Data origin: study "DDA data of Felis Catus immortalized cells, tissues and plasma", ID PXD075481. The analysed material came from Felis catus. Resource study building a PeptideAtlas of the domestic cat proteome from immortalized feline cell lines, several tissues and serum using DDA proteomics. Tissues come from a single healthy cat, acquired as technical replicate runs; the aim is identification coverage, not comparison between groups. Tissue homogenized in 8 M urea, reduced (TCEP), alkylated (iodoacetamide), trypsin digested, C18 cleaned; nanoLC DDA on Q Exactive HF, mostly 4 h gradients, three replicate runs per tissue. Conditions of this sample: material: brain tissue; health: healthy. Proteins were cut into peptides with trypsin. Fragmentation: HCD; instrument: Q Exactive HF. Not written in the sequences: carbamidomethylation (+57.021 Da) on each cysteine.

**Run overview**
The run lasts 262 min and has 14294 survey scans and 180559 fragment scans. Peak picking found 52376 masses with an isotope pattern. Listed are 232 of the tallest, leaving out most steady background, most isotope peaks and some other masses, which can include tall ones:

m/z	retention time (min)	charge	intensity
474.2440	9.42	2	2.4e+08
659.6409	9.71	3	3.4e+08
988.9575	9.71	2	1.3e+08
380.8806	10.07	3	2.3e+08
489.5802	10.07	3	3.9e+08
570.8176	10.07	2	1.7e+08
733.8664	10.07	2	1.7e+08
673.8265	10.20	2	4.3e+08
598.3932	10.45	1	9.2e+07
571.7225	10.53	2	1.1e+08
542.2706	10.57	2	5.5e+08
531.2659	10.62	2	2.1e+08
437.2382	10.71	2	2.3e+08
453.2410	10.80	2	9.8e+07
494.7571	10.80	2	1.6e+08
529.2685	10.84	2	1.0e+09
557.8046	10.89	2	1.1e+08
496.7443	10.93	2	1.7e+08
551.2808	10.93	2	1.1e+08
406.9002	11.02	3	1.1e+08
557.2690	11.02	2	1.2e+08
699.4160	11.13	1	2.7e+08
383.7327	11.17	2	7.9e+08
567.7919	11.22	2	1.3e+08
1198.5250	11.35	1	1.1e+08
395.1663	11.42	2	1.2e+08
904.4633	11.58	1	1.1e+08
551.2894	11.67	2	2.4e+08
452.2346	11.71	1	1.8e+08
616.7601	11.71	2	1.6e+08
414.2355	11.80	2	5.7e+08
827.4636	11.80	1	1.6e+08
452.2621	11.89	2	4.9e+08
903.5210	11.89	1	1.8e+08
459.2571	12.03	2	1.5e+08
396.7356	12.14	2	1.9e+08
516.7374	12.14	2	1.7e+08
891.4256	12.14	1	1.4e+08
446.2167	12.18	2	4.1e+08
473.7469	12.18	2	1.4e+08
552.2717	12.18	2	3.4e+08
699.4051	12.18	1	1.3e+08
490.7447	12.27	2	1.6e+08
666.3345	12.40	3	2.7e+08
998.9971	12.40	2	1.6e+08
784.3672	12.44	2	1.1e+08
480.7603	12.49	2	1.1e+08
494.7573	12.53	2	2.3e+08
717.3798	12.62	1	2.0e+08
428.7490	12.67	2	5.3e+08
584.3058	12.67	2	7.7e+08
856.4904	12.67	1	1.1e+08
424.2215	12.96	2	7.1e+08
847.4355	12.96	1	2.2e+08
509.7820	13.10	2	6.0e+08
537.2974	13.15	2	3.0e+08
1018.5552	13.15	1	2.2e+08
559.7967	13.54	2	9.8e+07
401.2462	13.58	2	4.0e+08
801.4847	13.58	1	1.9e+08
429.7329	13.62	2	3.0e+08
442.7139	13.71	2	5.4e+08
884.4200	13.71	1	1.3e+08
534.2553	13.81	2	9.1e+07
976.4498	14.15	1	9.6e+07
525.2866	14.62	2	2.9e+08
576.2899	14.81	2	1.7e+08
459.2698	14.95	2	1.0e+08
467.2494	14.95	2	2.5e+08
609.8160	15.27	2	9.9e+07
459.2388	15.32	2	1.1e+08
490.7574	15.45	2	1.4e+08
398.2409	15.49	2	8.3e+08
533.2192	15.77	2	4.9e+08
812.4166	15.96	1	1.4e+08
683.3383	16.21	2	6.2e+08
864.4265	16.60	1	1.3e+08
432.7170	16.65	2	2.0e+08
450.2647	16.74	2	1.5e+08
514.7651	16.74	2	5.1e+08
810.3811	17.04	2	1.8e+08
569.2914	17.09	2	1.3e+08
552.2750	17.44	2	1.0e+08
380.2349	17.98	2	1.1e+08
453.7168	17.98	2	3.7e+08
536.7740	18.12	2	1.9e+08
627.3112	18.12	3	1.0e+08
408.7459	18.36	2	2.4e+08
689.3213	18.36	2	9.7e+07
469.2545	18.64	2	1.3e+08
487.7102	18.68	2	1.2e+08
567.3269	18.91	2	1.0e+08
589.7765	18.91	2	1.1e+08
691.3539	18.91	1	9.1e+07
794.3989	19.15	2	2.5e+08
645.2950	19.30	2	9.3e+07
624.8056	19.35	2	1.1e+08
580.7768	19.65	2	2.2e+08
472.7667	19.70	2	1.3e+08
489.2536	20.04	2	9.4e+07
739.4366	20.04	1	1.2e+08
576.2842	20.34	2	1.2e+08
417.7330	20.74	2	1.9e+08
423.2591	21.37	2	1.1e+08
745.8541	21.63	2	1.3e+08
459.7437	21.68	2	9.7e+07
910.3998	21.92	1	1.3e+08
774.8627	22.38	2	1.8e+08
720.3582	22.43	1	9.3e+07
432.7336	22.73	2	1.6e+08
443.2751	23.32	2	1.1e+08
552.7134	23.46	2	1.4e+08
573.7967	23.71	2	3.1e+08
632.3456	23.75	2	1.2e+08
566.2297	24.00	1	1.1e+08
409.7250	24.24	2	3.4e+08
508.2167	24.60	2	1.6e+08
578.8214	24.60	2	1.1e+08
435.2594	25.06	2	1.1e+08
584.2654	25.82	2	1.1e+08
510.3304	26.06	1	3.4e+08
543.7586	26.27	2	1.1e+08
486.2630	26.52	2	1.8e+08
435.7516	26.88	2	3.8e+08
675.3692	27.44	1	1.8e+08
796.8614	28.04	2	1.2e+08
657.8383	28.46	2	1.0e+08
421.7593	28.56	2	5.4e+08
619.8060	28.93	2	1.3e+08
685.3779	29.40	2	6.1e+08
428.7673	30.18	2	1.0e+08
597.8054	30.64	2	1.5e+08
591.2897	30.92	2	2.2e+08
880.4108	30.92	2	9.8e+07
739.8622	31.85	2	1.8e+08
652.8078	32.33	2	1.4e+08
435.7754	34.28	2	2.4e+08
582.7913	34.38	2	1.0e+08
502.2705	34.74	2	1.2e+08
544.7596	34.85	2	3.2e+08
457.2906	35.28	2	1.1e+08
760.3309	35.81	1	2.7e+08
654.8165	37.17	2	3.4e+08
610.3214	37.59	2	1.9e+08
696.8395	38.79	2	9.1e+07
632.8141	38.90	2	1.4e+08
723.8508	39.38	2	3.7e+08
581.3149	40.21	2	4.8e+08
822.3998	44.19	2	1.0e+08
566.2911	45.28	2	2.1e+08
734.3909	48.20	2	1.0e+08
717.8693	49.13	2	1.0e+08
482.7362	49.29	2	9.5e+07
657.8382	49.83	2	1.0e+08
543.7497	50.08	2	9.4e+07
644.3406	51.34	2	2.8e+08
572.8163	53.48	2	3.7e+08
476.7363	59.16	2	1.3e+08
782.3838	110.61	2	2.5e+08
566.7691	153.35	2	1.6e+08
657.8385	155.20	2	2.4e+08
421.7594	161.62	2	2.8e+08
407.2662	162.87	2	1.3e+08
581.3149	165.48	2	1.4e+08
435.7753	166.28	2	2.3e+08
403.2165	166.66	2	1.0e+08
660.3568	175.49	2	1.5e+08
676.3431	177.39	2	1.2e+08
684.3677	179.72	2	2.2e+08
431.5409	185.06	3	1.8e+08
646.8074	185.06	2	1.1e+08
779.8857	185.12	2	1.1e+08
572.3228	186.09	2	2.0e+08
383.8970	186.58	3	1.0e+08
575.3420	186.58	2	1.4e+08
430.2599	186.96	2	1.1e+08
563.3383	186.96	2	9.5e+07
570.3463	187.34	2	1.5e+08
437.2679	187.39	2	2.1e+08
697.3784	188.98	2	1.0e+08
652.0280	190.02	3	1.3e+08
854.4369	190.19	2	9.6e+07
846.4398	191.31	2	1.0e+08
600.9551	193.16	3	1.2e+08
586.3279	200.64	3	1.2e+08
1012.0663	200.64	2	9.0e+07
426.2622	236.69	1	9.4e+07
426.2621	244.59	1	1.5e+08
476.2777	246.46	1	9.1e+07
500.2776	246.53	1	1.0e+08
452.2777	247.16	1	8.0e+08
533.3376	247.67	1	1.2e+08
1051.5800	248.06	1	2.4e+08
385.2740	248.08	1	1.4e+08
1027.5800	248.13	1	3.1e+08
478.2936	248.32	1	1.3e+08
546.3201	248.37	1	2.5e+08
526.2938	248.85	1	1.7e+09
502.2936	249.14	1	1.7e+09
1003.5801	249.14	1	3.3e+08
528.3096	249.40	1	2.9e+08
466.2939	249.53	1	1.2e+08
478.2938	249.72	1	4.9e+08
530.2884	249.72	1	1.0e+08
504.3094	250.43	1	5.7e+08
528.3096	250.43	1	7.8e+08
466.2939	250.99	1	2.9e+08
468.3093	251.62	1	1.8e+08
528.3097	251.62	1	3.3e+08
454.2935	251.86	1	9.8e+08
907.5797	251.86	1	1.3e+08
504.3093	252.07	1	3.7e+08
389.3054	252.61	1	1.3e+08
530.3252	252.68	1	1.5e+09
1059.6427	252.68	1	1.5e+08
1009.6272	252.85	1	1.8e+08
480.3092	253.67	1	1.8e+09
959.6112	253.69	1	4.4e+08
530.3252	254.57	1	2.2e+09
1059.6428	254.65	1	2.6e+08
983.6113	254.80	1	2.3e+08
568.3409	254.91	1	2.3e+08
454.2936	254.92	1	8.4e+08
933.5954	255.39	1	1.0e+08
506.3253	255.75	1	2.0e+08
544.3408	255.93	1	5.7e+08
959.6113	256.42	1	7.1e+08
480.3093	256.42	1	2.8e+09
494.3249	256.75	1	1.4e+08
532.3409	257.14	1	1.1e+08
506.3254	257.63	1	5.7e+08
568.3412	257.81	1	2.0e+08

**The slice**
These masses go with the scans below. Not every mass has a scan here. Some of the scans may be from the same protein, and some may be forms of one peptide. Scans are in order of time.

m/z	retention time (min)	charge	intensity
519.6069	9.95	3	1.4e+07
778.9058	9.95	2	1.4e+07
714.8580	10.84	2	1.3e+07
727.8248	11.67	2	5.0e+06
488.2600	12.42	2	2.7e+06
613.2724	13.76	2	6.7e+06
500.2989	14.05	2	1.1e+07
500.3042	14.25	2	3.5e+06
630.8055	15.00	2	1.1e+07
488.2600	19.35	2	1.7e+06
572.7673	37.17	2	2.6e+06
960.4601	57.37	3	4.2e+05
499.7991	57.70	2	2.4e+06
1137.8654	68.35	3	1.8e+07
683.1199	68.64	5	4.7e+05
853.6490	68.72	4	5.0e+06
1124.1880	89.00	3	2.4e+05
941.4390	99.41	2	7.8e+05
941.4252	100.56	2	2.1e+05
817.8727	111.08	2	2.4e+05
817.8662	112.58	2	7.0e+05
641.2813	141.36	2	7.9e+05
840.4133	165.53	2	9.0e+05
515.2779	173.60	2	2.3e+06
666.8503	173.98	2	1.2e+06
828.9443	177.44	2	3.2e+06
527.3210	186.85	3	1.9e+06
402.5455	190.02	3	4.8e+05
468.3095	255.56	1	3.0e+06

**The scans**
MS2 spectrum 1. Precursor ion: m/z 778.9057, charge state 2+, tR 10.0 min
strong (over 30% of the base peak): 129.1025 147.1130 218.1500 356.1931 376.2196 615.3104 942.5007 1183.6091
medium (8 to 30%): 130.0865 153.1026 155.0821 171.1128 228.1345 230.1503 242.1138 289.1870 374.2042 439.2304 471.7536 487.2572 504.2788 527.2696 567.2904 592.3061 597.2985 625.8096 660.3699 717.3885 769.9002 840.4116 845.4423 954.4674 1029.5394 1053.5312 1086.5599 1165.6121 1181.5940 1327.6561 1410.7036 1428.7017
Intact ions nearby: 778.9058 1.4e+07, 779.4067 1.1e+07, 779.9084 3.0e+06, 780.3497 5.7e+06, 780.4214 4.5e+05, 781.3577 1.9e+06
Match: KTGSPGSPGAGGVQSAAK, high
Explained peaks: y1-H2O = 129.1025 | y1-NH3 = 130.0865 | y1 = 147.1130 | internal PG = 155.0821 | y2 = 218.1500 | internal VQ = 228.1345 | b2 = 230.1503 | internal GSP = 242.1138 | y3 = 289.1870 | b4-H2O = 356.1931 | b4 = 374.2042 | y4 = 376.2196 | internal PGAGGV = 439.2304 | y11++ = 471.7536 | y5-NH3 = 487.2572 | y5 = 504.2788 | b13++ = 527.2696 | y14++ = 592.3061 | b7-H2O = 597.2985 | b7 = 615.3104 | b15-H2O++ = 625.8096 | y7 = 660.3699 | y8 = 717.3885 | prec-H2O++ = 769.9002 | y10 = 845.4423 | y11 = 942.5007 | b12 = 954.4674 | y12 = 1029.5394 | b13 = 1053.5312 | y13 = 1086.5599 | b14 = 1181.5940 | y14 = 1183.6091 | y16 = 1327.6561 | b17 = 1410.7036 | y17 = 1428.7017

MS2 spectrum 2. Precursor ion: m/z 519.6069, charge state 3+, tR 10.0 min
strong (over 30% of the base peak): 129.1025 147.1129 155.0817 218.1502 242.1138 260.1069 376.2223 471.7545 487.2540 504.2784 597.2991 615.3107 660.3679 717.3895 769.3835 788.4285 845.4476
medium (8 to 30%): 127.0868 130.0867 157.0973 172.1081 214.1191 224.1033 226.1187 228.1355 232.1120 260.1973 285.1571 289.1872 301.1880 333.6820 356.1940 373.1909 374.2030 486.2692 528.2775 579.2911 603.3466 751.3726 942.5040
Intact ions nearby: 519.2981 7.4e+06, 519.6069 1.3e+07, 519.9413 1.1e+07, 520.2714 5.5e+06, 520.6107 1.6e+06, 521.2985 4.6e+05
Same neutral mass as scan 1, in a different charge state and at about the same time. The peaks in common include scan 1's y3, y4, y5, y7, y8, y10, y11 and y11++.
Match: KTGSPGSPGAGGVQSAAK, high
Explained peaks: internal PG-CO = 127.0868 | y1-H2O = 129.1025 | y1-NH3 = 130.0867 | y1 = 147.1129 | internal PG = 155.0817 | internal GV = 157.0973 | internal GGV = 214.1191 | y2 = 218.1502 | internal GSP-H2O = 224.1033 | internal PGA = 226.1187 | internal VQ = 228.1355 | internal GSP = 242.1138 | internal GVQ = 285.1571 | y3 = 289.1872 | b4-H2O = 356.1940 | b4 = 374.2030 | y4 = 376.2223 | y11++ = 471.7545 | y5-H2O = 486.2692 | y5-NH3 = 487.2540 | y5 = 504.2784 | b6 = 528.2775 | b7-H2O = 597.2991 | y6 = 603.3466 | b7 = 615.3107 | y7 = 660.3679 | y8 = 717.3895 | b9-H2O = 751.3726 | b9 = 769.3835 | y9 = 788.4285 | y10 = 845.4476 | y11 = 942.5040

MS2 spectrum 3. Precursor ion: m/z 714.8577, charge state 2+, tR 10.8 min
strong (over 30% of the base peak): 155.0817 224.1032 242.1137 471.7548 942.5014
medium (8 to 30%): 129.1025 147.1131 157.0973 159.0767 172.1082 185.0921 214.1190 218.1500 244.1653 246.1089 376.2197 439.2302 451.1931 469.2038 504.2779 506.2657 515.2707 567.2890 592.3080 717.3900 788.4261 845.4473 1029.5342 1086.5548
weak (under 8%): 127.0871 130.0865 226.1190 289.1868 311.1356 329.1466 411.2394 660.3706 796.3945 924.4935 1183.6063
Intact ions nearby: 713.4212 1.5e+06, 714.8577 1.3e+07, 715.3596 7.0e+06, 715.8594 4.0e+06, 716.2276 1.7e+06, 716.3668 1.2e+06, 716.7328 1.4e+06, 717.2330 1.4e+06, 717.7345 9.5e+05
Relative to scan 1, the neutral mass is about 128.10 Da lighter. Shared peaks include that scan's y8, y10, y11, y11++, y12, y13, y14 and y14++. Shifted by that mass: scan 1's b4 to 246.1089 (b3 here).
Match: TGSPGSPGAGGVQSAAK, high
Explained peaks: internal PG-CO = 127.0871 | y1-H2O = 129.1025 | y1-NH3 = 130.0865 | y1 = 147.1131 | internal PG = 155.0817 | internal GV = 157.0973 | b2 = 159.0767 | internal SP = 185.0921 | internal GGV = 214.1190 | y2 = 218.1500 | internal GSP-H2O = 224.1032 | internal PGA = 226.1190 | internal GSP = 242.1137 | b3 = 246.1089 | y3 = 289.1868 | internal SPGS = 329.1466 | y4 = 376.2197 | internal PGAGGV = 439.2302 | b6-H2O = 469.2038 | y11++ = 471.7548 | y5 = 504.2779 | y12-H2O++ = 506.2657 | y12++ = 515.2707 | y14++ = 592.3080 | y7 = 660.3706 | y8 = 717.3900 | y9 = 788.4261 | y10 = 845.4473 | y11-H2O = 924.4935 | y11 = 942.5014 | y12 = 1029.5342 | y13 = 1086.5548 | y14 = 1183.6063

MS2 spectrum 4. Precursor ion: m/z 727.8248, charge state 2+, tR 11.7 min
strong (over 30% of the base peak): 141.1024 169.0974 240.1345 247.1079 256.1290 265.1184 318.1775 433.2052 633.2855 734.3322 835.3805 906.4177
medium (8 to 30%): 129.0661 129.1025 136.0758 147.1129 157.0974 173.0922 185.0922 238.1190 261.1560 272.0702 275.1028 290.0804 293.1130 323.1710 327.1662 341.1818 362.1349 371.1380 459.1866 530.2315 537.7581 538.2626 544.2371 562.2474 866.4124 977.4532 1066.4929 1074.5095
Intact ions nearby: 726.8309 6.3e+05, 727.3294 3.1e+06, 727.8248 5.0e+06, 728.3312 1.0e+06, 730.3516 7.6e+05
Match: ECVAETSSSEEVK, fairly high
Explained peaks: y1-H2O = 129.1025 | y1 = 147.1129 | b2-H2O = 272.0702 | b2 = 290.0804 | b3-H2O = 371.1380 | y8 = 866.4124 | y9-H2O = 977.4532 | y10 = 1066.4929

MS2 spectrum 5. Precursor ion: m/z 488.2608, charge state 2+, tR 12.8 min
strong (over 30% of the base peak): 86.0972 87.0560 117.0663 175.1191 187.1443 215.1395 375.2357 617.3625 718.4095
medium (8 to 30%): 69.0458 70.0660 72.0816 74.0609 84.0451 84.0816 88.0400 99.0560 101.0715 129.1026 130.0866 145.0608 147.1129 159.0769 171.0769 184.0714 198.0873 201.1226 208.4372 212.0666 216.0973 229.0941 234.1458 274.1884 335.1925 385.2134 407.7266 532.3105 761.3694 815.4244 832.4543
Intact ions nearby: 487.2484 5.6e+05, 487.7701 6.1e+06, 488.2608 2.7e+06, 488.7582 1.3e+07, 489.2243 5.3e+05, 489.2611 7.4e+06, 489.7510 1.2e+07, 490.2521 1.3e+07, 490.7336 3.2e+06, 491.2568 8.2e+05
Match: TLIEDQEK, low; else SLM[+15.9949]TRHSK, very low
The evidence is split between these peptides.
Explained peaks for the first candidate: a1 = 74.0609 | immonium E-H2O = 84.0451 | immonium K-NH3 = 84.0816 | immonium L/I = 86.0972 | immonium D = 88.0400 | immonium Q = 101.0715 | y1-H2O = 129.1026 | y1-NH3 = 130.0866 | y1 = 147.1129 | a2 = 187.1443 | b2 = 215.1395 | y6 = 761.3694
Likely also present: GSNTELTVR (2+, m/z 488.76): b2 = 145.0608 | y1 = 175.1191 | y2 = 274.1884 | y3 = 375.2357 | y5 = 617.3625 | y6 = 718.4095 | y7 = 832.4543

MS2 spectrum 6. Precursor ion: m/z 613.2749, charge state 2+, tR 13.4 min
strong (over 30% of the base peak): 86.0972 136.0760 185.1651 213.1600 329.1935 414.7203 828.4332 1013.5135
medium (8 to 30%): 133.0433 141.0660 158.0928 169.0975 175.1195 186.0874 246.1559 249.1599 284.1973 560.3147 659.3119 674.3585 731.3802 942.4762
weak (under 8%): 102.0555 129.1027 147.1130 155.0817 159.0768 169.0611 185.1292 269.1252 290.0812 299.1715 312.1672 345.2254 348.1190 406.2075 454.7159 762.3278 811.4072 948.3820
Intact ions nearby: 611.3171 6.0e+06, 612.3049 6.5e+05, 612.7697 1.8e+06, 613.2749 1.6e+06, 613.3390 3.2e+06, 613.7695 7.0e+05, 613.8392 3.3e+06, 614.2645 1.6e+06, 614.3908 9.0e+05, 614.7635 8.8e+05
Match: GEGNAFDATSEK, low; else LYCESAGDPGR picked at isotope +1, very low
The evidence is split between these peptides.
Explained peaks for the first candidate: immonium E = 102.0555 | y1-H2O = 129.1027 | y1 = 147.1130 | a2 = 159.0768 | b2-H2O = 169.0611
Likely also present: VLANPGNSQVAR (2+, m/z 613.34): y1 = 175.1195 | b2 = 213.1600 | y2 = 246.1559 | b3 = 284.1973 | y3 = 345.2254 | y5 = 560.3147 | y6 = 674.3585 | y7 = 731.3802 | y8 = 828.4332 | y9 = 942.4762 | y10 = 1013.5135

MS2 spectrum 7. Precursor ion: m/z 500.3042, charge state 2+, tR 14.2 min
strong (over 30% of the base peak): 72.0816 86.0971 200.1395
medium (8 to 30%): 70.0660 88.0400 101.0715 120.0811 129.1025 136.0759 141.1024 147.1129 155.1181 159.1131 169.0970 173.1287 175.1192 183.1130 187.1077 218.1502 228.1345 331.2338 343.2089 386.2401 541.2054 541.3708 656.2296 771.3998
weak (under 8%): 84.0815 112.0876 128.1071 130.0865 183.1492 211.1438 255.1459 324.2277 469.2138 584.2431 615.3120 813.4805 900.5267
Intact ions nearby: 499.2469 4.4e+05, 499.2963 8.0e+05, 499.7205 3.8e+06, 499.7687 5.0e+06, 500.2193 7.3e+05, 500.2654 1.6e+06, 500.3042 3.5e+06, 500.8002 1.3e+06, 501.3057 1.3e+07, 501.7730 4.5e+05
Match: VSGSQPILAK, fairly high
Explained peaks: immonium P = 70.0660 | immonium V = 72.0816 | immonium K-NH3 = 84.0815 | immonium L/I = 86.0971 | immonium Q = 101.0715 | y1-H2O = 129.1025 | y1-NH3 = 130.0865 | y1 = 147.1129 | a2 = 159.1131 | b2-H2O = 169.0970 | internal PI-CO = 183.1492 | b2 = 187.1077 | y2-H2O = 200.1395 | internal PI = 211.1438 | y2 = 218.1502 | internal PIL = 324.2277 | y3 = 331.2338 | y5 = 541.3708 | y8 = 813.4805

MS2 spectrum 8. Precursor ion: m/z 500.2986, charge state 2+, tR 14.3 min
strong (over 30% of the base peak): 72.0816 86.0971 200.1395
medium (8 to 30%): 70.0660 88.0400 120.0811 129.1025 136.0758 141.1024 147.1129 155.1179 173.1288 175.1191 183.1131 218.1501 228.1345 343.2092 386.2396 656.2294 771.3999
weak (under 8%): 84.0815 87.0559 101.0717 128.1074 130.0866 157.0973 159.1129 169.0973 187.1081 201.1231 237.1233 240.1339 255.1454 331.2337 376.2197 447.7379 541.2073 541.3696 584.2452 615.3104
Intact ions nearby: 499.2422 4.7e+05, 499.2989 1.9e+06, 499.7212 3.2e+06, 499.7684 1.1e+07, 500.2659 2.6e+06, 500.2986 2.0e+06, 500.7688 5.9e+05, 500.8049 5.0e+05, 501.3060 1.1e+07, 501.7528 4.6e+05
The same precursor as scan 7 and at about the same time. Recurring here: that scan's b2, y1, y2, y3 and y5.
Match: VSGSQPILAK, high
Explained peaks: immonium P = 70.0660 | immonium V = 72.0816 | immonium K-NH3 = 84.0815 | immonium L/I = 86.0971 | immonium Q = 101.0717 | y1-H2O = 129.1025 | y1-NH3 = 130.0866 | y1 = 147.1129 | a2 = 159.1129 | b2-H2O = 169.0973 | b2 = 187.1081 | y2-H2O = 200.1395 | y2-NH3 = 201.1231 | y2 = 218.1501 | y3 = 331.2337 | y5 = 541.3696

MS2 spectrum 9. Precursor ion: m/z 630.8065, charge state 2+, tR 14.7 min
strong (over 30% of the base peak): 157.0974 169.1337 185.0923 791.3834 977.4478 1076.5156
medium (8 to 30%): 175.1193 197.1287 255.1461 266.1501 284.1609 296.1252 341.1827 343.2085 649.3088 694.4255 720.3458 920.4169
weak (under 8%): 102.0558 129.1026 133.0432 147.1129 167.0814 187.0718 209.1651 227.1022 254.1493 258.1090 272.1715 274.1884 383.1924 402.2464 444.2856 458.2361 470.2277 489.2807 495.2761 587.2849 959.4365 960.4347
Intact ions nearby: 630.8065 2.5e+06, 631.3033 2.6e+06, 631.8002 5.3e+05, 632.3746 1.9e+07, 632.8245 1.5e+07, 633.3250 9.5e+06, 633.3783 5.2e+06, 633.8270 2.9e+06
Match: SPVGEAACSQVR, high
Explained peaks: immonium E = 102.0558 | immonium C(cam) = 133.0432 | a2 = 157.0974 | b2-H2O = 167.0814 | internal PV-CO = 169.1337 | y1 = 175.1193 | b2 = 185.0923 | internal GE = 187.0718 | internal PV = 197.1287 | internal PVG = 254.1493 | internal GEA = 258.1090 | b3-H2O = 266.1501 | y2 = 274.1884 | b3 = 284.1609 | b4 = 341.1827 | internal PVGE = 383.1924 | y3 = 402.2464 | b5 = 470.2277 | y4 = 489.2807 | y11++ = 587.2849 | y5 = 649.3088 | y6 = 720.3458 | y7 = 791.3834 | y9-H2O = 959.4365 | y9-H2O 13C = 960.4347 | y9 = 977.4478 | y10 = 1076.5156

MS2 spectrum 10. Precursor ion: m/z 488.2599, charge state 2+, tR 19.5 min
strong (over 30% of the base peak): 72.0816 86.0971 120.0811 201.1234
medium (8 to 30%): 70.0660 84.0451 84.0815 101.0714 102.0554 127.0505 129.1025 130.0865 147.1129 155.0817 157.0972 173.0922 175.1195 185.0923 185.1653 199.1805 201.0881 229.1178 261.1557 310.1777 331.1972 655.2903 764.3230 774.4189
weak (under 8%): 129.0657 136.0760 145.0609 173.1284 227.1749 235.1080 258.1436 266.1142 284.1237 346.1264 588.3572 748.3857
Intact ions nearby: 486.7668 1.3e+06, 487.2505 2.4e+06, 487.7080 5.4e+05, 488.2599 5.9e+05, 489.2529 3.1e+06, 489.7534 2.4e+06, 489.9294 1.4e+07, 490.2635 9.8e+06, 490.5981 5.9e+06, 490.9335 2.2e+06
Match: VETLMAPSK, fairly high
Explained peaks: immonium P = 70.0660 | immonium V = 72.0816 | immonium E-H2O = 84.0451 | immonium K-NH3 = 84.0815 | immonium L/I = 86.0971 | immonium E = 102.0554 | y1-H2O = 129.1025 | y1-NH3 = 130.0865 | y1 = 147.1129 | a2 = 201.1234 | b2 = 229.1178 | y3 = 331.1972

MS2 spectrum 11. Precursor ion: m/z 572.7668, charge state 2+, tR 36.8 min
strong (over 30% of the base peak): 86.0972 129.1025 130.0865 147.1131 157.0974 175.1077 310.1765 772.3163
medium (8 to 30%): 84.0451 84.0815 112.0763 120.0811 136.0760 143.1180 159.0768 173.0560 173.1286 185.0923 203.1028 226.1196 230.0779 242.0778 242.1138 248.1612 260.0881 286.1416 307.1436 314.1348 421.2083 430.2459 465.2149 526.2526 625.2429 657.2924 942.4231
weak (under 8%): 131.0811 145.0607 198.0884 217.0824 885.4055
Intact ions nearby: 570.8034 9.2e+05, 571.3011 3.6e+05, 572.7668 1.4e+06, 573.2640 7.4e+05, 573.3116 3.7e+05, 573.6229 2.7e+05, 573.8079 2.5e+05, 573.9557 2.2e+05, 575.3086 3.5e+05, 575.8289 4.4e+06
Match: TTGLDMSEYK, high
Explained peaks: immonium E-H2O = 84.0451 | immonium K-NH3 = 84.0815 | immonium L/I = 86.0972 | y1-H2O = 129.1025 | y1-NH3 = 130.0865 | internal TG-CO = 131.0811 | immonium Y = 136.0760 | y1 = 147.1131 | internal TG = 159.0768 | a2 = 175.1077 | b2-H2O = 185.0923 | b2 = 203.1028 | internal SE = 217.0824 | b3-H2O = 242.1138 | internal GLD = 286.1416 | y2 = 310.1765 | y3-H2O = 421.2083 | y4 = 526.2526 | y5 = 657.2924 | y6 = 772.3163 | y7 = 885.4055 | y8 = 942.4231

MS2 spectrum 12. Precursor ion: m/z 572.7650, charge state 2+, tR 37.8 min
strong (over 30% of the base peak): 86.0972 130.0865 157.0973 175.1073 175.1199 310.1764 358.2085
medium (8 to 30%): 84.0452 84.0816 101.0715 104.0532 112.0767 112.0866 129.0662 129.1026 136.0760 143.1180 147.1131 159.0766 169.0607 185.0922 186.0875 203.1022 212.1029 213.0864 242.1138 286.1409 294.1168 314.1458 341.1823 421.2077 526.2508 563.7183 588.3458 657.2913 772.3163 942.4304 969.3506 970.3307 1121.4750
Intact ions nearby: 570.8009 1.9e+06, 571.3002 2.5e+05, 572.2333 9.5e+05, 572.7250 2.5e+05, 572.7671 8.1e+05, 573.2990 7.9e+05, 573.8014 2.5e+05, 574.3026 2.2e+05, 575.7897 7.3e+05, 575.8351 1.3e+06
Same precursor as scan 11. The peaks in common include that scan's b2, y1, y2, y4, y5, y6 and y8.
Match: TTGLDMSEYK, high
Explained peaks: immonium E-H2O = 84.0452 | immonium K-NH3 = 84.0816 | immonium L/I = 86.0972 | immonium M = 104.0532 | y1-H2O = 129.1026 | y1-NH3 = 130.0865 | immonium Y = 136.0760 | y1 = 147.1131 | internal TG = 159.0766 | a2 = 175.1073 | b2-H2O = 185.0922 | b2 = 203.1022 | b3-H2O = 242.1138 | internal GLD = 286.1409 | y2 = 310.1764 | y3-H2O = 421.2077 | y4 = 526.2508 | y5 = 657.2913 | y6 = 772.3163 | y8 = 942.4304

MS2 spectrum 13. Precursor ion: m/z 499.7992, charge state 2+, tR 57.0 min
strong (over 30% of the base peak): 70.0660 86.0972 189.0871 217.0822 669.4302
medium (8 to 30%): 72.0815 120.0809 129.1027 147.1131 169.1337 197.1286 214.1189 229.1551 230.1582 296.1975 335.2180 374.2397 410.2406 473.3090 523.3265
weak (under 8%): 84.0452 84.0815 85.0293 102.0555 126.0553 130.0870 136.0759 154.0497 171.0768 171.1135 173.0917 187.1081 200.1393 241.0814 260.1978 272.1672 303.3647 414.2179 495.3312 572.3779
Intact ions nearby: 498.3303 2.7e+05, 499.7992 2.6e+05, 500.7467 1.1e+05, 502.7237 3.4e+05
Match: SEIPVVNLK, high
Explained peaks: immonium P = 70.0660 | immonium V = 72.0815 | immonium E-H2O = 84.0452 | immonium K-NH3 = 84.0815 | immonium L/I = 86.0972 | immonium E = 102.0555 | y1-H2O = 129.1027 | y1-NH3 = 130.0870 | y1 = 147.1131 | internal PV-CO = 169.1337 | a2 = 189.0871 | internal PV = 197.1286 | internal VN = 214.1189 | b2 = 217.0822 | y2 = 260.1978 | internal PVV = 296.1975 | y6++ = 335.2180 | y3 = 374.2397 | internal PVVN = 410.2406 | y4 = 473.3090 | internal PVVNL = 523.3265 | y5 = 572.3779 | y6 = 669.4302

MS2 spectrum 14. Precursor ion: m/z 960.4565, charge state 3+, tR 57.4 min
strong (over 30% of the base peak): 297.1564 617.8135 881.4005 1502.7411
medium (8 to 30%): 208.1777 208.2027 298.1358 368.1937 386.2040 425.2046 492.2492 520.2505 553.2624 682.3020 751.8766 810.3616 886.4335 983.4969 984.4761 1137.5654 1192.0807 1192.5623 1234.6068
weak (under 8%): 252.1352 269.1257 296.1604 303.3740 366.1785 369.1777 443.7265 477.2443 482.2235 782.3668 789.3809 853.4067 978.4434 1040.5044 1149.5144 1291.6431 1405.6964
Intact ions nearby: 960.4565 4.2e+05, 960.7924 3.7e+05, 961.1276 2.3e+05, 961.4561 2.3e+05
Match: [+42.0106]-SAPAQPPTEGAEGAAPGGGPPGPPPNTTSNR, fairly high
Explained peaks: internal GPP = 252.1352 | internal PGGG = 269.1257 | internal PPT = 296.1604 | internal PAQ = 297.1564 | b3 = 298.1358 | internal PGGGP = 366.1785 | internal APAQ = 368.1937 | b4 = 369.1777 | internal PPTE = 425.2046 | y8++ = 443.7265 | y4 = 477.2443 | internal PPTEG = 482.2235 | y9++ = 492.2492 | internal PPTEGA = 553.2624 | y12++ = 617.8135 | y16++ = 751.8766 | y7 = 789.3809 | y8 = 886.4335 | b10 = 978.4434 | y9 = 983.4969 | y10 = 1040.5044 | y11 = 1137.5654 | y26++ = 1192.0807 | y12 = 1234.6068 | y13 = 1291.6431 | y15 = 1405.6964 | y16 = 1502.7411

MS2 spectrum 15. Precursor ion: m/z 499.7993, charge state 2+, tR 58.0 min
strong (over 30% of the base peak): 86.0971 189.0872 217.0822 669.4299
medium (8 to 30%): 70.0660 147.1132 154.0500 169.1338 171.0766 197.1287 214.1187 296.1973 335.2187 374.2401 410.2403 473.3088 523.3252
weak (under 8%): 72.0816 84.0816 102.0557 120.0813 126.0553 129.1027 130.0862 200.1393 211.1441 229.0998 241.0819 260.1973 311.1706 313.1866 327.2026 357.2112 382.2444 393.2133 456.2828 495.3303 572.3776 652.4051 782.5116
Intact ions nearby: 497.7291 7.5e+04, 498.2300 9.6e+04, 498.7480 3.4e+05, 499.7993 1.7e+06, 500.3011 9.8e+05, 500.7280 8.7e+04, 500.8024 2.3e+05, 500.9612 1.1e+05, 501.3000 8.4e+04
Same precursor as scan 13. Shared peaks include scan 13's b2, y1, y2, y3, y4, y5, y6 and y6++.
Match: SEIPVVNLK, high
Explained peaks: immonium P = 70.0660 | immonium V = 72.0816 | immonium K-NH3 = 84.0816 | immonium L/I = 86.0971 | immonium E = 102.0557 | y1-H2O = 129.1027 | y1-NH3 = 130.0862 | y1 = 147.1132 | internal PV-CO = 169.1338 | a2 = 189.0872 | internal PV = 197.1287 | internal IP = 211.1441 | internal VN = 214.1187 | b2 = 217.0822 | y2 = 260.1973 | internal PVV = 296.1973 | internal VVN = 313.1866 | internal VNL = 327.2026 | y6++ = 335.2187 | y3-NH3 = 357.2112 | y3 = 374.2401 | internal PVVN = 410.2403 | y8++ = 456.2828 | y4 = 473.3088 | internal PVVNL = 523.3252 | y5 = 572.3776 | y6-NH3 = 652.4051 | y6 = 669.4299 | y7 = 782.5116

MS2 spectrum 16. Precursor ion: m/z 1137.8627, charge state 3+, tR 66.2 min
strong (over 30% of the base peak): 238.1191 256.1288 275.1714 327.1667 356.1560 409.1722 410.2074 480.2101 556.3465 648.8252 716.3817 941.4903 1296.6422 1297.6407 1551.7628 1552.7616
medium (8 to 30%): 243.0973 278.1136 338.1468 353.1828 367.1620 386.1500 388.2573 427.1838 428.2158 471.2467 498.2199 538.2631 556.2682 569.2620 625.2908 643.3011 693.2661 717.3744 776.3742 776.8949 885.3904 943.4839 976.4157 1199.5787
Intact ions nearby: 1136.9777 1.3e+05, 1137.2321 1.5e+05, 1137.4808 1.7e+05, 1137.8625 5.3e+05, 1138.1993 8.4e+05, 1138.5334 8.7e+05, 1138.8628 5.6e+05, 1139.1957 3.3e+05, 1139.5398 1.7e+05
Match: [+42.0106]-AEPSAATQSPSVSSSSSGAEPSAPGGGSPGACPALGAK, fairly high
Explained peaks: internal PSA-H2O = 238.1191 | b2 = 243.0973 | internal PSA = 256.1288 | y3 = 275.1714 | internal PSAA = 327.1667 | internal PSAP = 353.1828 | internal PGGGS = 356.1560 | internal PGAC = 386.1500 | y4 = 388.2573 | b4-H2O = 409.1722 | internal PSAPG = 410.2074 | b4 = 427.1838 | internal PSAAT = 428.2158 | y10++ = 471.2467 | b5-H2O = 480.2101 | b5 = 498.2199 | y6 = 556.3465 | b6 = 569.2620 | y15++ = 648.8252 | y7 = 716.3817 | y18++ = 776.3742 | b9 = 885.3904 | y10 = 941.4903 | y14 = 1199.5787 | y15 = 1296.6422 | y15 13C = 1297.6407 | y18 = 1551.7628 | y18 13C = 1552.7616

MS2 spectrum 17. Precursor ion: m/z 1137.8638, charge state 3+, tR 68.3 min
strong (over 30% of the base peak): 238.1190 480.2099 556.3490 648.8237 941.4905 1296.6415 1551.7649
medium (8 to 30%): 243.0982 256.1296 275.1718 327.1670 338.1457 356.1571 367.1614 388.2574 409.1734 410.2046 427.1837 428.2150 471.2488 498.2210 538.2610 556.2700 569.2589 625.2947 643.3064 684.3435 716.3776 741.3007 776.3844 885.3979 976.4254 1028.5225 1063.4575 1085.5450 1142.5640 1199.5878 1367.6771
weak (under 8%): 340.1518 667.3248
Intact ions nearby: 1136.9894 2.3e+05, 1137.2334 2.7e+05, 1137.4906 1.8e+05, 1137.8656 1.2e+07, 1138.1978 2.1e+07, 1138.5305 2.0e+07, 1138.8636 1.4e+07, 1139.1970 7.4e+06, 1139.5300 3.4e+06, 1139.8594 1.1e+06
The same precursor as scan 16, but 2 min later. The peaks in common include scan 16's y7, y10, y10++, y14, y15, y15++, y18 and y18++.
Match: [+42.0106]-AEPSAATQSPSVSSSSSGAEPSAPGGGSPGACPALGAK, fairly high
Explained peaks: internal PSA-H2O = 238.1190 | b2 = 243.0982 | internal PSA = 256.1296 | y3 = 275.1718 | internal PSAA = 327.1670 | b3 = 340.1518 | internal PGGGS = 356.1571 | y4 = 388.2574 | b4-H2O = 409.1734 | internal PSAPG = 410.2046 | b4 = 427.1837 | internal PSAAT = 428.2150 | y10++ = 471.2488 | b5-H2O = 480.2099 | b5 = 498.2210 | y6 = 556.3490 | b6 = 569.2589 | y15++ = 648.8237 | y16++ = 684.3435 | y7 = 716.3776 | y18++ = 776.3844 | b9 = 885.3979 | y10 = 941.4905 | y11 = 1028.5225 | y12 = 1085.5450 | y13 = 1142.5640 | y14 = 1199.5878 | y15 = 1296.6415 | y16 = 1367.6771 | y18 = 1551.7649

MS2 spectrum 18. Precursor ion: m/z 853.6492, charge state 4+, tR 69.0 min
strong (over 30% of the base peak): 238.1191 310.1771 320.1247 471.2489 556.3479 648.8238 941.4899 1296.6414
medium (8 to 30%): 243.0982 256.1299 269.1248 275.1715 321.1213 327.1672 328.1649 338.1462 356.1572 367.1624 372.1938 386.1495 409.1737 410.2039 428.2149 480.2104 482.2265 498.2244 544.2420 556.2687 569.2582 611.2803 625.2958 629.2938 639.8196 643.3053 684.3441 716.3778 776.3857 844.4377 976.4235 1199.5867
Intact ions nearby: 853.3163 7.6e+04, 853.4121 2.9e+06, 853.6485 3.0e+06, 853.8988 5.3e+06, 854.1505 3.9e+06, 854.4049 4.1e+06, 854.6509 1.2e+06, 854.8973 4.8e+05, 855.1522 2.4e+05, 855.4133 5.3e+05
The same neutral mass as scan 16, in a different charge state, but 3 min later. Recurring here: that scan's y6, y7, y10, y10++, y14, y15, y15++ and y18++.
Match: [+42.0106]-AEPSAATQSPSVSSSSSGAEPSAPGGGSPGACPALGAK, fairly high
Explained peaks: internal PSA-H2O = 238.1191 | b2 = 243.0982 | internal PSA = 256.1299 | internal PGGG = 269.1248 | y3 = 275.1715 | internal PSAA = 327.1672 | internal PGGGS = 356.1572 | internal PGAC = 386.1495 | b4-H2O = 409.1737 | internal PSAPG = 410.2039 | internal PSAAT = 428.2149 | y10++ = 471.2489 | b5-H2O = 480.2104 | b5 = 498.2244 | y6 = 556.3479 | b6 = 569.2582 | y15-H2O++ = 639.8196 | y15++ = 648.8238 | y16++ = 684.3441 | y7 = 716.3778 | y18++ = 776.3857 | y9 = 844.4377 | y10 = 941.4899 | y14 = 1199.5867 | y15 = 1296.6414

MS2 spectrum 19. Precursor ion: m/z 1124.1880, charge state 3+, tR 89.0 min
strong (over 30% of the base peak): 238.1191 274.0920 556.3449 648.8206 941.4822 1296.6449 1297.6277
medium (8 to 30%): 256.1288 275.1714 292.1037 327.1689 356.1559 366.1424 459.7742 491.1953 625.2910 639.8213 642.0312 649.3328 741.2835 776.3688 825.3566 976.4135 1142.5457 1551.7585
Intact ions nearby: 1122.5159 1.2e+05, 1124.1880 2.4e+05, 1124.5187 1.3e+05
Match: AEPSAATQSPSVSSSSSGAEPSAPGGGSPGACPALGAK picked at isotope +1, low; else AEPSAATQ[+0.9840]SPSVSSSSSGAEPSAPGGGSPGACPALGAK, very low
The extra dalton could be deamidation or an isotope peak.
Explained peaks for the first candidate: internal PSA-H2O = 238.1191 | internal PSA = 256.1288 | y3 = 275.1714 | internal PGGGS = 356.1559 | y6 = 556.3449 | y15-H2O++ = 639.8213 | y15++ = 648.8206 | y18++ = 776.3688 | y10 = 941.4822 | y13 = 1142.5457 | y15 = 1296.6449 | y18 = 1551.7585

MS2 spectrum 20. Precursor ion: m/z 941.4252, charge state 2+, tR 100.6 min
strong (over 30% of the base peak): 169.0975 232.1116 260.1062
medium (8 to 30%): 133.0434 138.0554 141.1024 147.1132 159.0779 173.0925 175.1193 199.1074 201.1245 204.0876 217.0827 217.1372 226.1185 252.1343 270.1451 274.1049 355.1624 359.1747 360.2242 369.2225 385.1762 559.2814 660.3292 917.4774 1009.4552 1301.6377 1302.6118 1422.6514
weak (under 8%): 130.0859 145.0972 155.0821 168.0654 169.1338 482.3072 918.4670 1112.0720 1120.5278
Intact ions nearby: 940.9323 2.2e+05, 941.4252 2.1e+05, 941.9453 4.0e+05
Match: IMSEGVQQSGSMSEAAAAK, low
Explained peaks: y1-NH3 = 130.0859 | y1 = 147.1132 | y2-NH3 = 201.1245 | a2 = 217.1372 | y4 = 360.2242 | y11 = 1009.4552

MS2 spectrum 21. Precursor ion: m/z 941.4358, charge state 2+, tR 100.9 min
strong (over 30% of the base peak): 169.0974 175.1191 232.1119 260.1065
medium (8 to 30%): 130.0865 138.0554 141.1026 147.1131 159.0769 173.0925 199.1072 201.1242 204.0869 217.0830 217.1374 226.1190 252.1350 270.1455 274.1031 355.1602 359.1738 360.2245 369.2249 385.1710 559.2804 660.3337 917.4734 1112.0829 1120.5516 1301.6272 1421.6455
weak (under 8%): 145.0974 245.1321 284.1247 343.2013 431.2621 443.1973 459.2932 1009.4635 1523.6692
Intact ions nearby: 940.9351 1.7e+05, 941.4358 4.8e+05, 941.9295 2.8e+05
Match: IMSEGVQQSGSMSEAAAAK, fairly high
Explained peaks: y1-NH3 = 130.0865 | y1 = 147.1131 | y2-NH3 = 201.1242 | a2 = 217.1374 | b2 = 245.1321 | y4-NH3 = 343.2013 | y4 = 360.2245 | y5 = 431.2621 | b4-H2O = 443.1973 | y11 = 1009.4635
Likely also present: CVVTGEDGSESEATVNVK (2+, m/z 940.93): b2 = 260.1065 | b3 = 359.1738 | y4 = 459.2932 | y11 = 1120.5516 | y14 = 1421.6455

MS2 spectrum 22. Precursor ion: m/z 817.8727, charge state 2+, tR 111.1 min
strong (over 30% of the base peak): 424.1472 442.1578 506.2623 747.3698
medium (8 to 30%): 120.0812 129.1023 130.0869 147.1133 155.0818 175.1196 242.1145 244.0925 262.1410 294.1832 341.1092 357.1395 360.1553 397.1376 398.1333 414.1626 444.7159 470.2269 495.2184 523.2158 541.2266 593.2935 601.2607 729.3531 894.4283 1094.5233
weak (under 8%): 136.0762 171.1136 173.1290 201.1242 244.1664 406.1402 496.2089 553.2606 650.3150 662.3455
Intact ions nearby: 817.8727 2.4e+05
Match: [-17.0265]-QDNTVAEFPGSPFDK, high
Explained peaks: immonium F = 120.0812 | y1-H2O = 129.1023 | y1-NH3 = 130.0869 | y1 = 147.1133 | internal PG = 155.0818 | internal VA = 171.1136 | internal TV-CO = 173.1290 | internal TV = 201.1242 | internal PGS = 242.1145 | y2 = 262.1410 | b3 = 341.1092 | internal PFD = 360.1553 | a4 = 414.1626 | b4-H2O = 424.1472 | b4 = 442.1578 | y4 = 506.2623 | b5-H2O = 523.2158 | b5 = 541.2266 | y5 = 593.2935 | internal PGSPFD = 601.2607 | y6 = 650.3150 | y7-H2O = 729.3531 | y7 = 747.3698 | y10 = 1094.5233

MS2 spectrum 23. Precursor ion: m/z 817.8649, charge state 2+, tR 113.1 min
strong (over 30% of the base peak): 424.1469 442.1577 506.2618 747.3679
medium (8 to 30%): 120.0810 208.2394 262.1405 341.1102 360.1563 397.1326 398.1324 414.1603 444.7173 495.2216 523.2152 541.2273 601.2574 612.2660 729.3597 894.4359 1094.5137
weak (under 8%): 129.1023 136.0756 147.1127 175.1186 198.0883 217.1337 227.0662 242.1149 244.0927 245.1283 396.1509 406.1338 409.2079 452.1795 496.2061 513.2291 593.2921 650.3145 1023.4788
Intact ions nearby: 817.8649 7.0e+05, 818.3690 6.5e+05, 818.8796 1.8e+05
Same precursor as scan 22, but 2 min later. Shared peaks include that scan's b5, y1, y2, y4, y5, y6, y7 and y10.
Match: [-17.0265]-QDNTVAEFPGSPFDK, high
Explained peaks: immonium F = 120.0810 | y1-H2O = 129.1023 | y1 = 147.1127 | internal FP-CO = 217.1337 | b2 = 227.0662 | internal PGS = 242.1149 | internal FP = 245.1283 | y2 = 262.1405 | b3 = 341.1102 | internal PFD = 360.1563 | y3 = 409.2079 | a4 = 414.1603 | b4-H2O = 424.1469 | b4 = 442.1577 | y4 = 506.2618 | a5 = 513.2291 | b5-H2O = 523.2152 | b5 = 541.2273 | y5 = 593.2921 | internal PGSPFD = 601.2574 | b6 = 612.2660 | y6 = 650.3145 | y7-H2O = 729.3597 | y7 = 747.3679 | y8 = 894.4359 | y9 = 1023.4788 | y10 = 1094.5137

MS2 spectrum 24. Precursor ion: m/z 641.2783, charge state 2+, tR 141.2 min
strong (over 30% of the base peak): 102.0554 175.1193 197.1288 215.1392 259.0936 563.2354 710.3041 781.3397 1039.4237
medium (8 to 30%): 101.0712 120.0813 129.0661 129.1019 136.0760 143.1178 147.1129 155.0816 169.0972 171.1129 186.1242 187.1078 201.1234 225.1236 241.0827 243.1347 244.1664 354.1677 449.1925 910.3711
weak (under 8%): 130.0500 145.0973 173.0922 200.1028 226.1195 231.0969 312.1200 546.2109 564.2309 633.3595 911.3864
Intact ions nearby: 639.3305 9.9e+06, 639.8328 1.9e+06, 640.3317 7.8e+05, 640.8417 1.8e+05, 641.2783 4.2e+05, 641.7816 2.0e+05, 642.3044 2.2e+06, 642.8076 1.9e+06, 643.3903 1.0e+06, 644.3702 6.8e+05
Match: EIEEAFNCNR, high
Explained peaks: a1 = 102.0554 | immonium F = 120.0813 | y1 = 175.1193 | a2 = 215.1392 | b2-H2O = 225.1236 | internal EE-CO = 231.0969 | internal EE-H2O = 241.0827 | b2 = 243.1347 | internal EE = 259.0936 | b3-H2O = 354.1677 | y3 = 449.1925 | y4-NH3 = 546.2109 | y4 = 563.2354 | y5 = 710.3041 | y6 = 781.3397 | y8 = 1039.4237

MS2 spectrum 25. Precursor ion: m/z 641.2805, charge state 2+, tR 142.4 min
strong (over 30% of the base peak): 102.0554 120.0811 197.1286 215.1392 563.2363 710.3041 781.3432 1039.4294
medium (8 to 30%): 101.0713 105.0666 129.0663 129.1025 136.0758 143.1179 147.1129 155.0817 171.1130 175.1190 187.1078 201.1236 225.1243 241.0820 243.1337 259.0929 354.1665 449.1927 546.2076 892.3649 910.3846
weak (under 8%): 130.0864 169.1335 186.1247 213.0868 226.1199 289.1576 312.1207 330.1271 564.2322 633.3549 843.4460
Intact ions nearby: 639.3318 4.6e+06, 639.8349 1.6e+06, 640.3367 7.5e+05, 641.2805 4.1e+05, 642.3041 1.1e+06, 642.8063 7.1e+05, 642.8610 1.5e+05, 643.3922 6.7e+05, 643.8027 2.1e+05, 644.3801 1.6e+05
The same precursor as scan 24. Shared peaks include that scan's b2, y1, y3, y4, y5, y6 and y8.
Match: EIEEAFNCNR, high
Explained peaks: a1 = 102.0554 | immonium F = 120.0811 | y1 = 175.1190 | a2 = 215.1392 | b2-H2O = 225.1243 | internal EE-H2O = 241.0820 | b2 = 243.1337 | internal EE = 259.0929 | internal EEA-H2O = 312.1207 | internal EEA = 330.1271 | b3-H2O = 354.1665 | y3 = 449.1927 | y4-NH3 = 546.2076 | y4 = 563.2363 | y5 = 710.3041 | y6 = 781.3432 | y7-H2O = 892.3649 | y7 = 910.3846 | y8 = 1039.4294

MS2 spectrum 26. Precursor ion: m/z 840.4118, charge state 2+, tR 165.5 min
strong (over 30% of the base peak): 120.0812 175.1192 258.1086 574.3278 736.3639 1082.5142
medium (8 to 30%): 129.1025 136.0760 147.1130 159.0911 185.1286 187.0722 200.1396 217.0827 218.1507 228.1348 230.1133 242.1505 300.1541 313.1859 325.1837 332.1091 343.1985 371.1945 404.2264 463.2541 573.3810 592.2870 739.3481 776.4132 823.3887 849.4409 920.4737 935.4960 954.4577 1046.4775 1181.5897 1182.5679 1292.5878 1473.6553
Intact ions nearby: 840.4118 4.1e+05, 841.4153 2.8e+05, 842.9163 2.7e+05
Match: ADALQVGASQFESSAAK, high
Explained peaks: immonium F = 120.0812 | y1-H2O = 129.1025 | y1 = 147.1130 | internal AL = 185.1286 | b2 = 187.0722 | y2-H2O = 200.1396 | internal ES = 217.0827 | y2 = 218.1507 | internal QV = 228.1348 | a3 = 230.1133 | internal LQ = 242.1505 | b3 = 258.1086 | internal DAL = 300.1541 | internal ALQ = 313.1859 | a4 = 343.1985 | b4 = 371.1945 | y5 = 463.2541 | y6 = 592.2870 | y9 = 954.4577 | y11 = 1082.5142 | y12 = 1181.5897

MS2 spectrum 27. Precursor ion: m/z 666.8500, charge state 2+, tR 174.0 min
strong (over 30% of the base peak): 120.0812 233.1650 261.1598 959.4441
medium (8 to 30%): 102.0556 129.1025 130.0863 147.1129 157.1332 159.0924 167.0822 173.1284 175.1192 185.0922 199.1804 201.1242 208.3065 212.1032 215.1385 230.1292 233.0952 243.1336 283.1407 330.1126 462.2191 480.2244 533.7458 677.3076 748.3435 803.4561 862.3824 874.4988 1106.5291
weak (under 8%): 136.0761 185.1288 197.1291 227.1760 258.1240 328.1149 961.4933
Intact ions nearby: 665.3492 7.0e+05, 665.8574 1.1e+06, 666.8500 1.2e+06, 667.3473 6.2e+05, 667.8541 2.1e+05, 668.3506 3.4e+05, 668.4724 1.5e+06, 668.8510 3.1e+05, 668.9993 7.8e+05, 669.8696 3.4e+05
Match: EMSLLEQQINK, medium; else LEKTIDDLEEK, very low
The evidence is split between these peptides.
Explained peaks for the first candidate: a1 = 102.0556 | y1-H2O = 129.1025 | y1-NH3 = 130.0863 | y1 = 147.1129 | a2 = 233.0952 | y2 = 261.1598 | b3-H2O = 330.1126 | b8 = 959.4441

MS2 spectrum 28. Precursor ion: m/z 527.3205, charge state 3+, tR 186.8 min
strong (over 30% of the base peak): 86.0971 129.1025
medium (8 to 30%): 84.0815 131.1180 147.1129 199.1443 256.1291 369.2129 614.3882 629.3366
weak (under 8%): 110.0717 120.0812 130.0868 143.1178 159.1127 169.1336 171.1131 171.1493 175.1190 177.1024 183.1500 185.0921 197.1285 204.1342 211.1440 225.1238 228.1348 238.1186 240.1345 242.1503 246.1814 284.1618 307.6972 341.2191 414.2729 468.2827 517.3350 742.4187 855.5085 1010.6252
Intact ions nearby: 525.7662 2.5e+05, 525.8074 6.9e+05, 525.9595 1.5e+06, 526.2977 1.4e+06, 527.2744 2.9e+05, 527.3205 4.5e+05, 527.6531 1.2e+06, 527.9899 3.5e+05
Match: IQAEKPVSIPSAIVK, fairly high
Explained peaks: immonium K-NH3 = 84.0815 | immonium L/I = 86.0971 | y1-H2O = 129.1025 | y1-NH3 = 130.0868 | y1 = 147.1129 | internal PV-CO = 169.1336 | internal IP-CO = 183.1500 | internal PS = 185.0921 | internal PV = 197.1285 | internal IP = 211.1440 | b2-NH3 = 225.1238 | internal PSA-H2O = 238.1186 | b2 = 242.1503 | y2 = 246.1814 | internal PSA = 256.1291 | internal PVS = 284.1618 | y6++ = 307.6972 | internal IPSA = 369.2129 | internal PSAIV = 468.2827 | y5 = 517.3350 | y6 = 614.3882 | y10 = 1010.6252

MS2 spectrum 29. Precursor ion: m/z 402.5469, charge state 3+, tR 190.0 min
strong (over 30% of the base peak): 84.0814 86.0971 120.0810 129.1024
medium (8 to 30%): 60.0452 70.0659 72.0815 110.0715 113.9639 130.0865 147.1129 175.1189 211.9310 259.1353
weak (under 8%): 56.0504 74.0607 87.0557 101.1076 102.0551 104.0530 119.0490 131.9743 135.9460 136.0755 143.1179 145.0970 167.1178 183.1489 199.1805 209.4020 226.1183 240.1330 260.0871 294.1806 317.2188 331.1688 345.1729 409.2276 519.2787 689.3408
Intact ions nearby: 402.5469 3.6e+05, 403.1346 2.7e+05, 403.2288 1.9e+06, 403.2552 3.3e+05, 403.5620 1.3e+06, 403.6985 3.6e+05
Match: KMEKPQETSK, low
Explained peaks: immonium S = 60.0452 | immonium P = 70.0659 | y1++ = 74.0607 | immonium K-NH3 = 84.0814 | a1 = 101.1076 | immonium E = 102.0551 | immonium M = 104.0530 | y1-H2O = 129.1024 | y1-NH3 = 130.0865 | y1 = 147.1129 | y6++ = 345.1729 | y7++ = 409.2276 | y6 = 689.3408

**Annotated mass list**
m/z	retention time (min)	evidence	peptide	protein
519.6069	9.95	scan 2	KTGSPGSPGAGGVQSAAK	DYNC1LI2
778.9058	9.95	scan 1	KTGSPGSPGAGGVQSAAK	DYNC1LI2
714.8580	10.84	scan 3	TGSPGSPGAGGVQSAAK	DYNC1LI2
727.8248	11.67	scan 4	ECVAETSSSEEVK	KTN1
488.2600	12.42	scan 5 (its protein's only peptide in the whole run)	TLIEDQEK (uncertain)	DUS4L, if the peptide is right (rests on one peptide)
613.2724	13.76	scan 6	GEGNAFDATSEK (uncertain)	RTN3, if the peptide is right
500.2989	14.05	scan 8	VSGSQPILAK	RTN3
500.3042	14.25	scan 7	VSGSQPILAK	RTN3
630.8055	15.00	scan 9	SPVGEAACSQVR	RTN3
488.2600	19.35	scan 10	VETLMAPSK	KTN1
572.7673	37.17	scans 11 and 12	TTGLDMSEYK	RTN3
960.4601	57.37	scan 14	[+42.0106]-SAPAQPPTEGAEGAAPGGGPPGPPPNTTSNR	VAMP1
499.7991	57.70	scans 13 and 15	SEIPVVNLK	RTN3
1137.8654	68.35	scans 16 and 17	[+42.0106]-AEPSAATQSPSVSSSSSGAEPSAPGGGSPGACPALGAK	RTN3
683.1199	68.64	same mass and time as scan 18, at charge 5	[+42.0106]-AEPSAATQSPSVSSSSSGAEPSAPGGGSPGACPALGAK	RTN3
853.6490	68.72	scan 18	[+42.0106]-AEPSAATQSPSVSSSSSGAEPSAPGGGSPGACPALGAK	RTN3
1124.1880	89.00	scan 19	AEPSAATQSPSVSSSSSGAEPSAPGGGSPGACPALGAK picked at isotope +1 (uncertain)	RTN3, if the peptide is right
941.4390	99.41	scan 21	IMSEGVQQSGSMSEAAAAK	RTN3
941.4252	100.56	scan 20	IMSEGVQQSGSMSEAAAAK (uncertain)	RTN3, if the peptide is right
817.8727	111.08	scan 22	[-17.0265]-QDNTVAEFPGSPFDK	RTN3
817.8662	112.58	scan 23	[-17.0265]-QDNTVAEFPGSPFDK	RTN3
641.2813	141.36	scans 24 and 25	EIEEAFNCNR	RTN3
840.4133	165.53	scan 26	ADALQVGASQFESSAAK	VAMP1
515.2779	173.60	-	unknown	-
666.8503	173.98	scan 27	EMSLLEQQINK (uncertain)	RTN3, if the peptide is right
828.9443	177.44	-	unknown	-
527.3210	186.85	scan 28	IQAEKPVSIPSAIVK	RTN3
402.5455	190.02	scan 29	KMEKPQETSK (only a guess)	RTN3, if the peptide is right
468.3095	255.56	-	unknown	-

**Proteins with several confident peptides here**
- Scans 1, 2 and 3: 2 peptides of Dynein light intermediate chain (DYNC1LI2, A0ABI7W4D1). These scans cover residues 440-457 of its 492 residues.
- Scans 4 and 10: 2 peptides of Ribosome receptor lysine/proline rich domain-containing protein (KTN1, A0ABI7YP03). These scans cover residues 181-189 and 1081-1093 of its 1330 residues.
- Scans 7, 8, 9, 11, 12, 13, 15, 16, 17, 18, 21, 22, 23, 24, 25 and 28: 9 peptides of Reticulon (RTN3, A0ABI8AGP9). These scans cover residues 2-39, 105-114, 361-379, 442-456, 518-532, 537-546, 574-585 and 589-607 of its 1040 residues. Scans 6, 19, 20, 27 and 29 may belong here too.
- Scans 14 and 26: 2 peptides of V-SNARE coiled-coil homology domain-containing protein (VAMP1, A0ABI7Y252). These scans cover residues 2-32 and 69-85 of its 147 residues.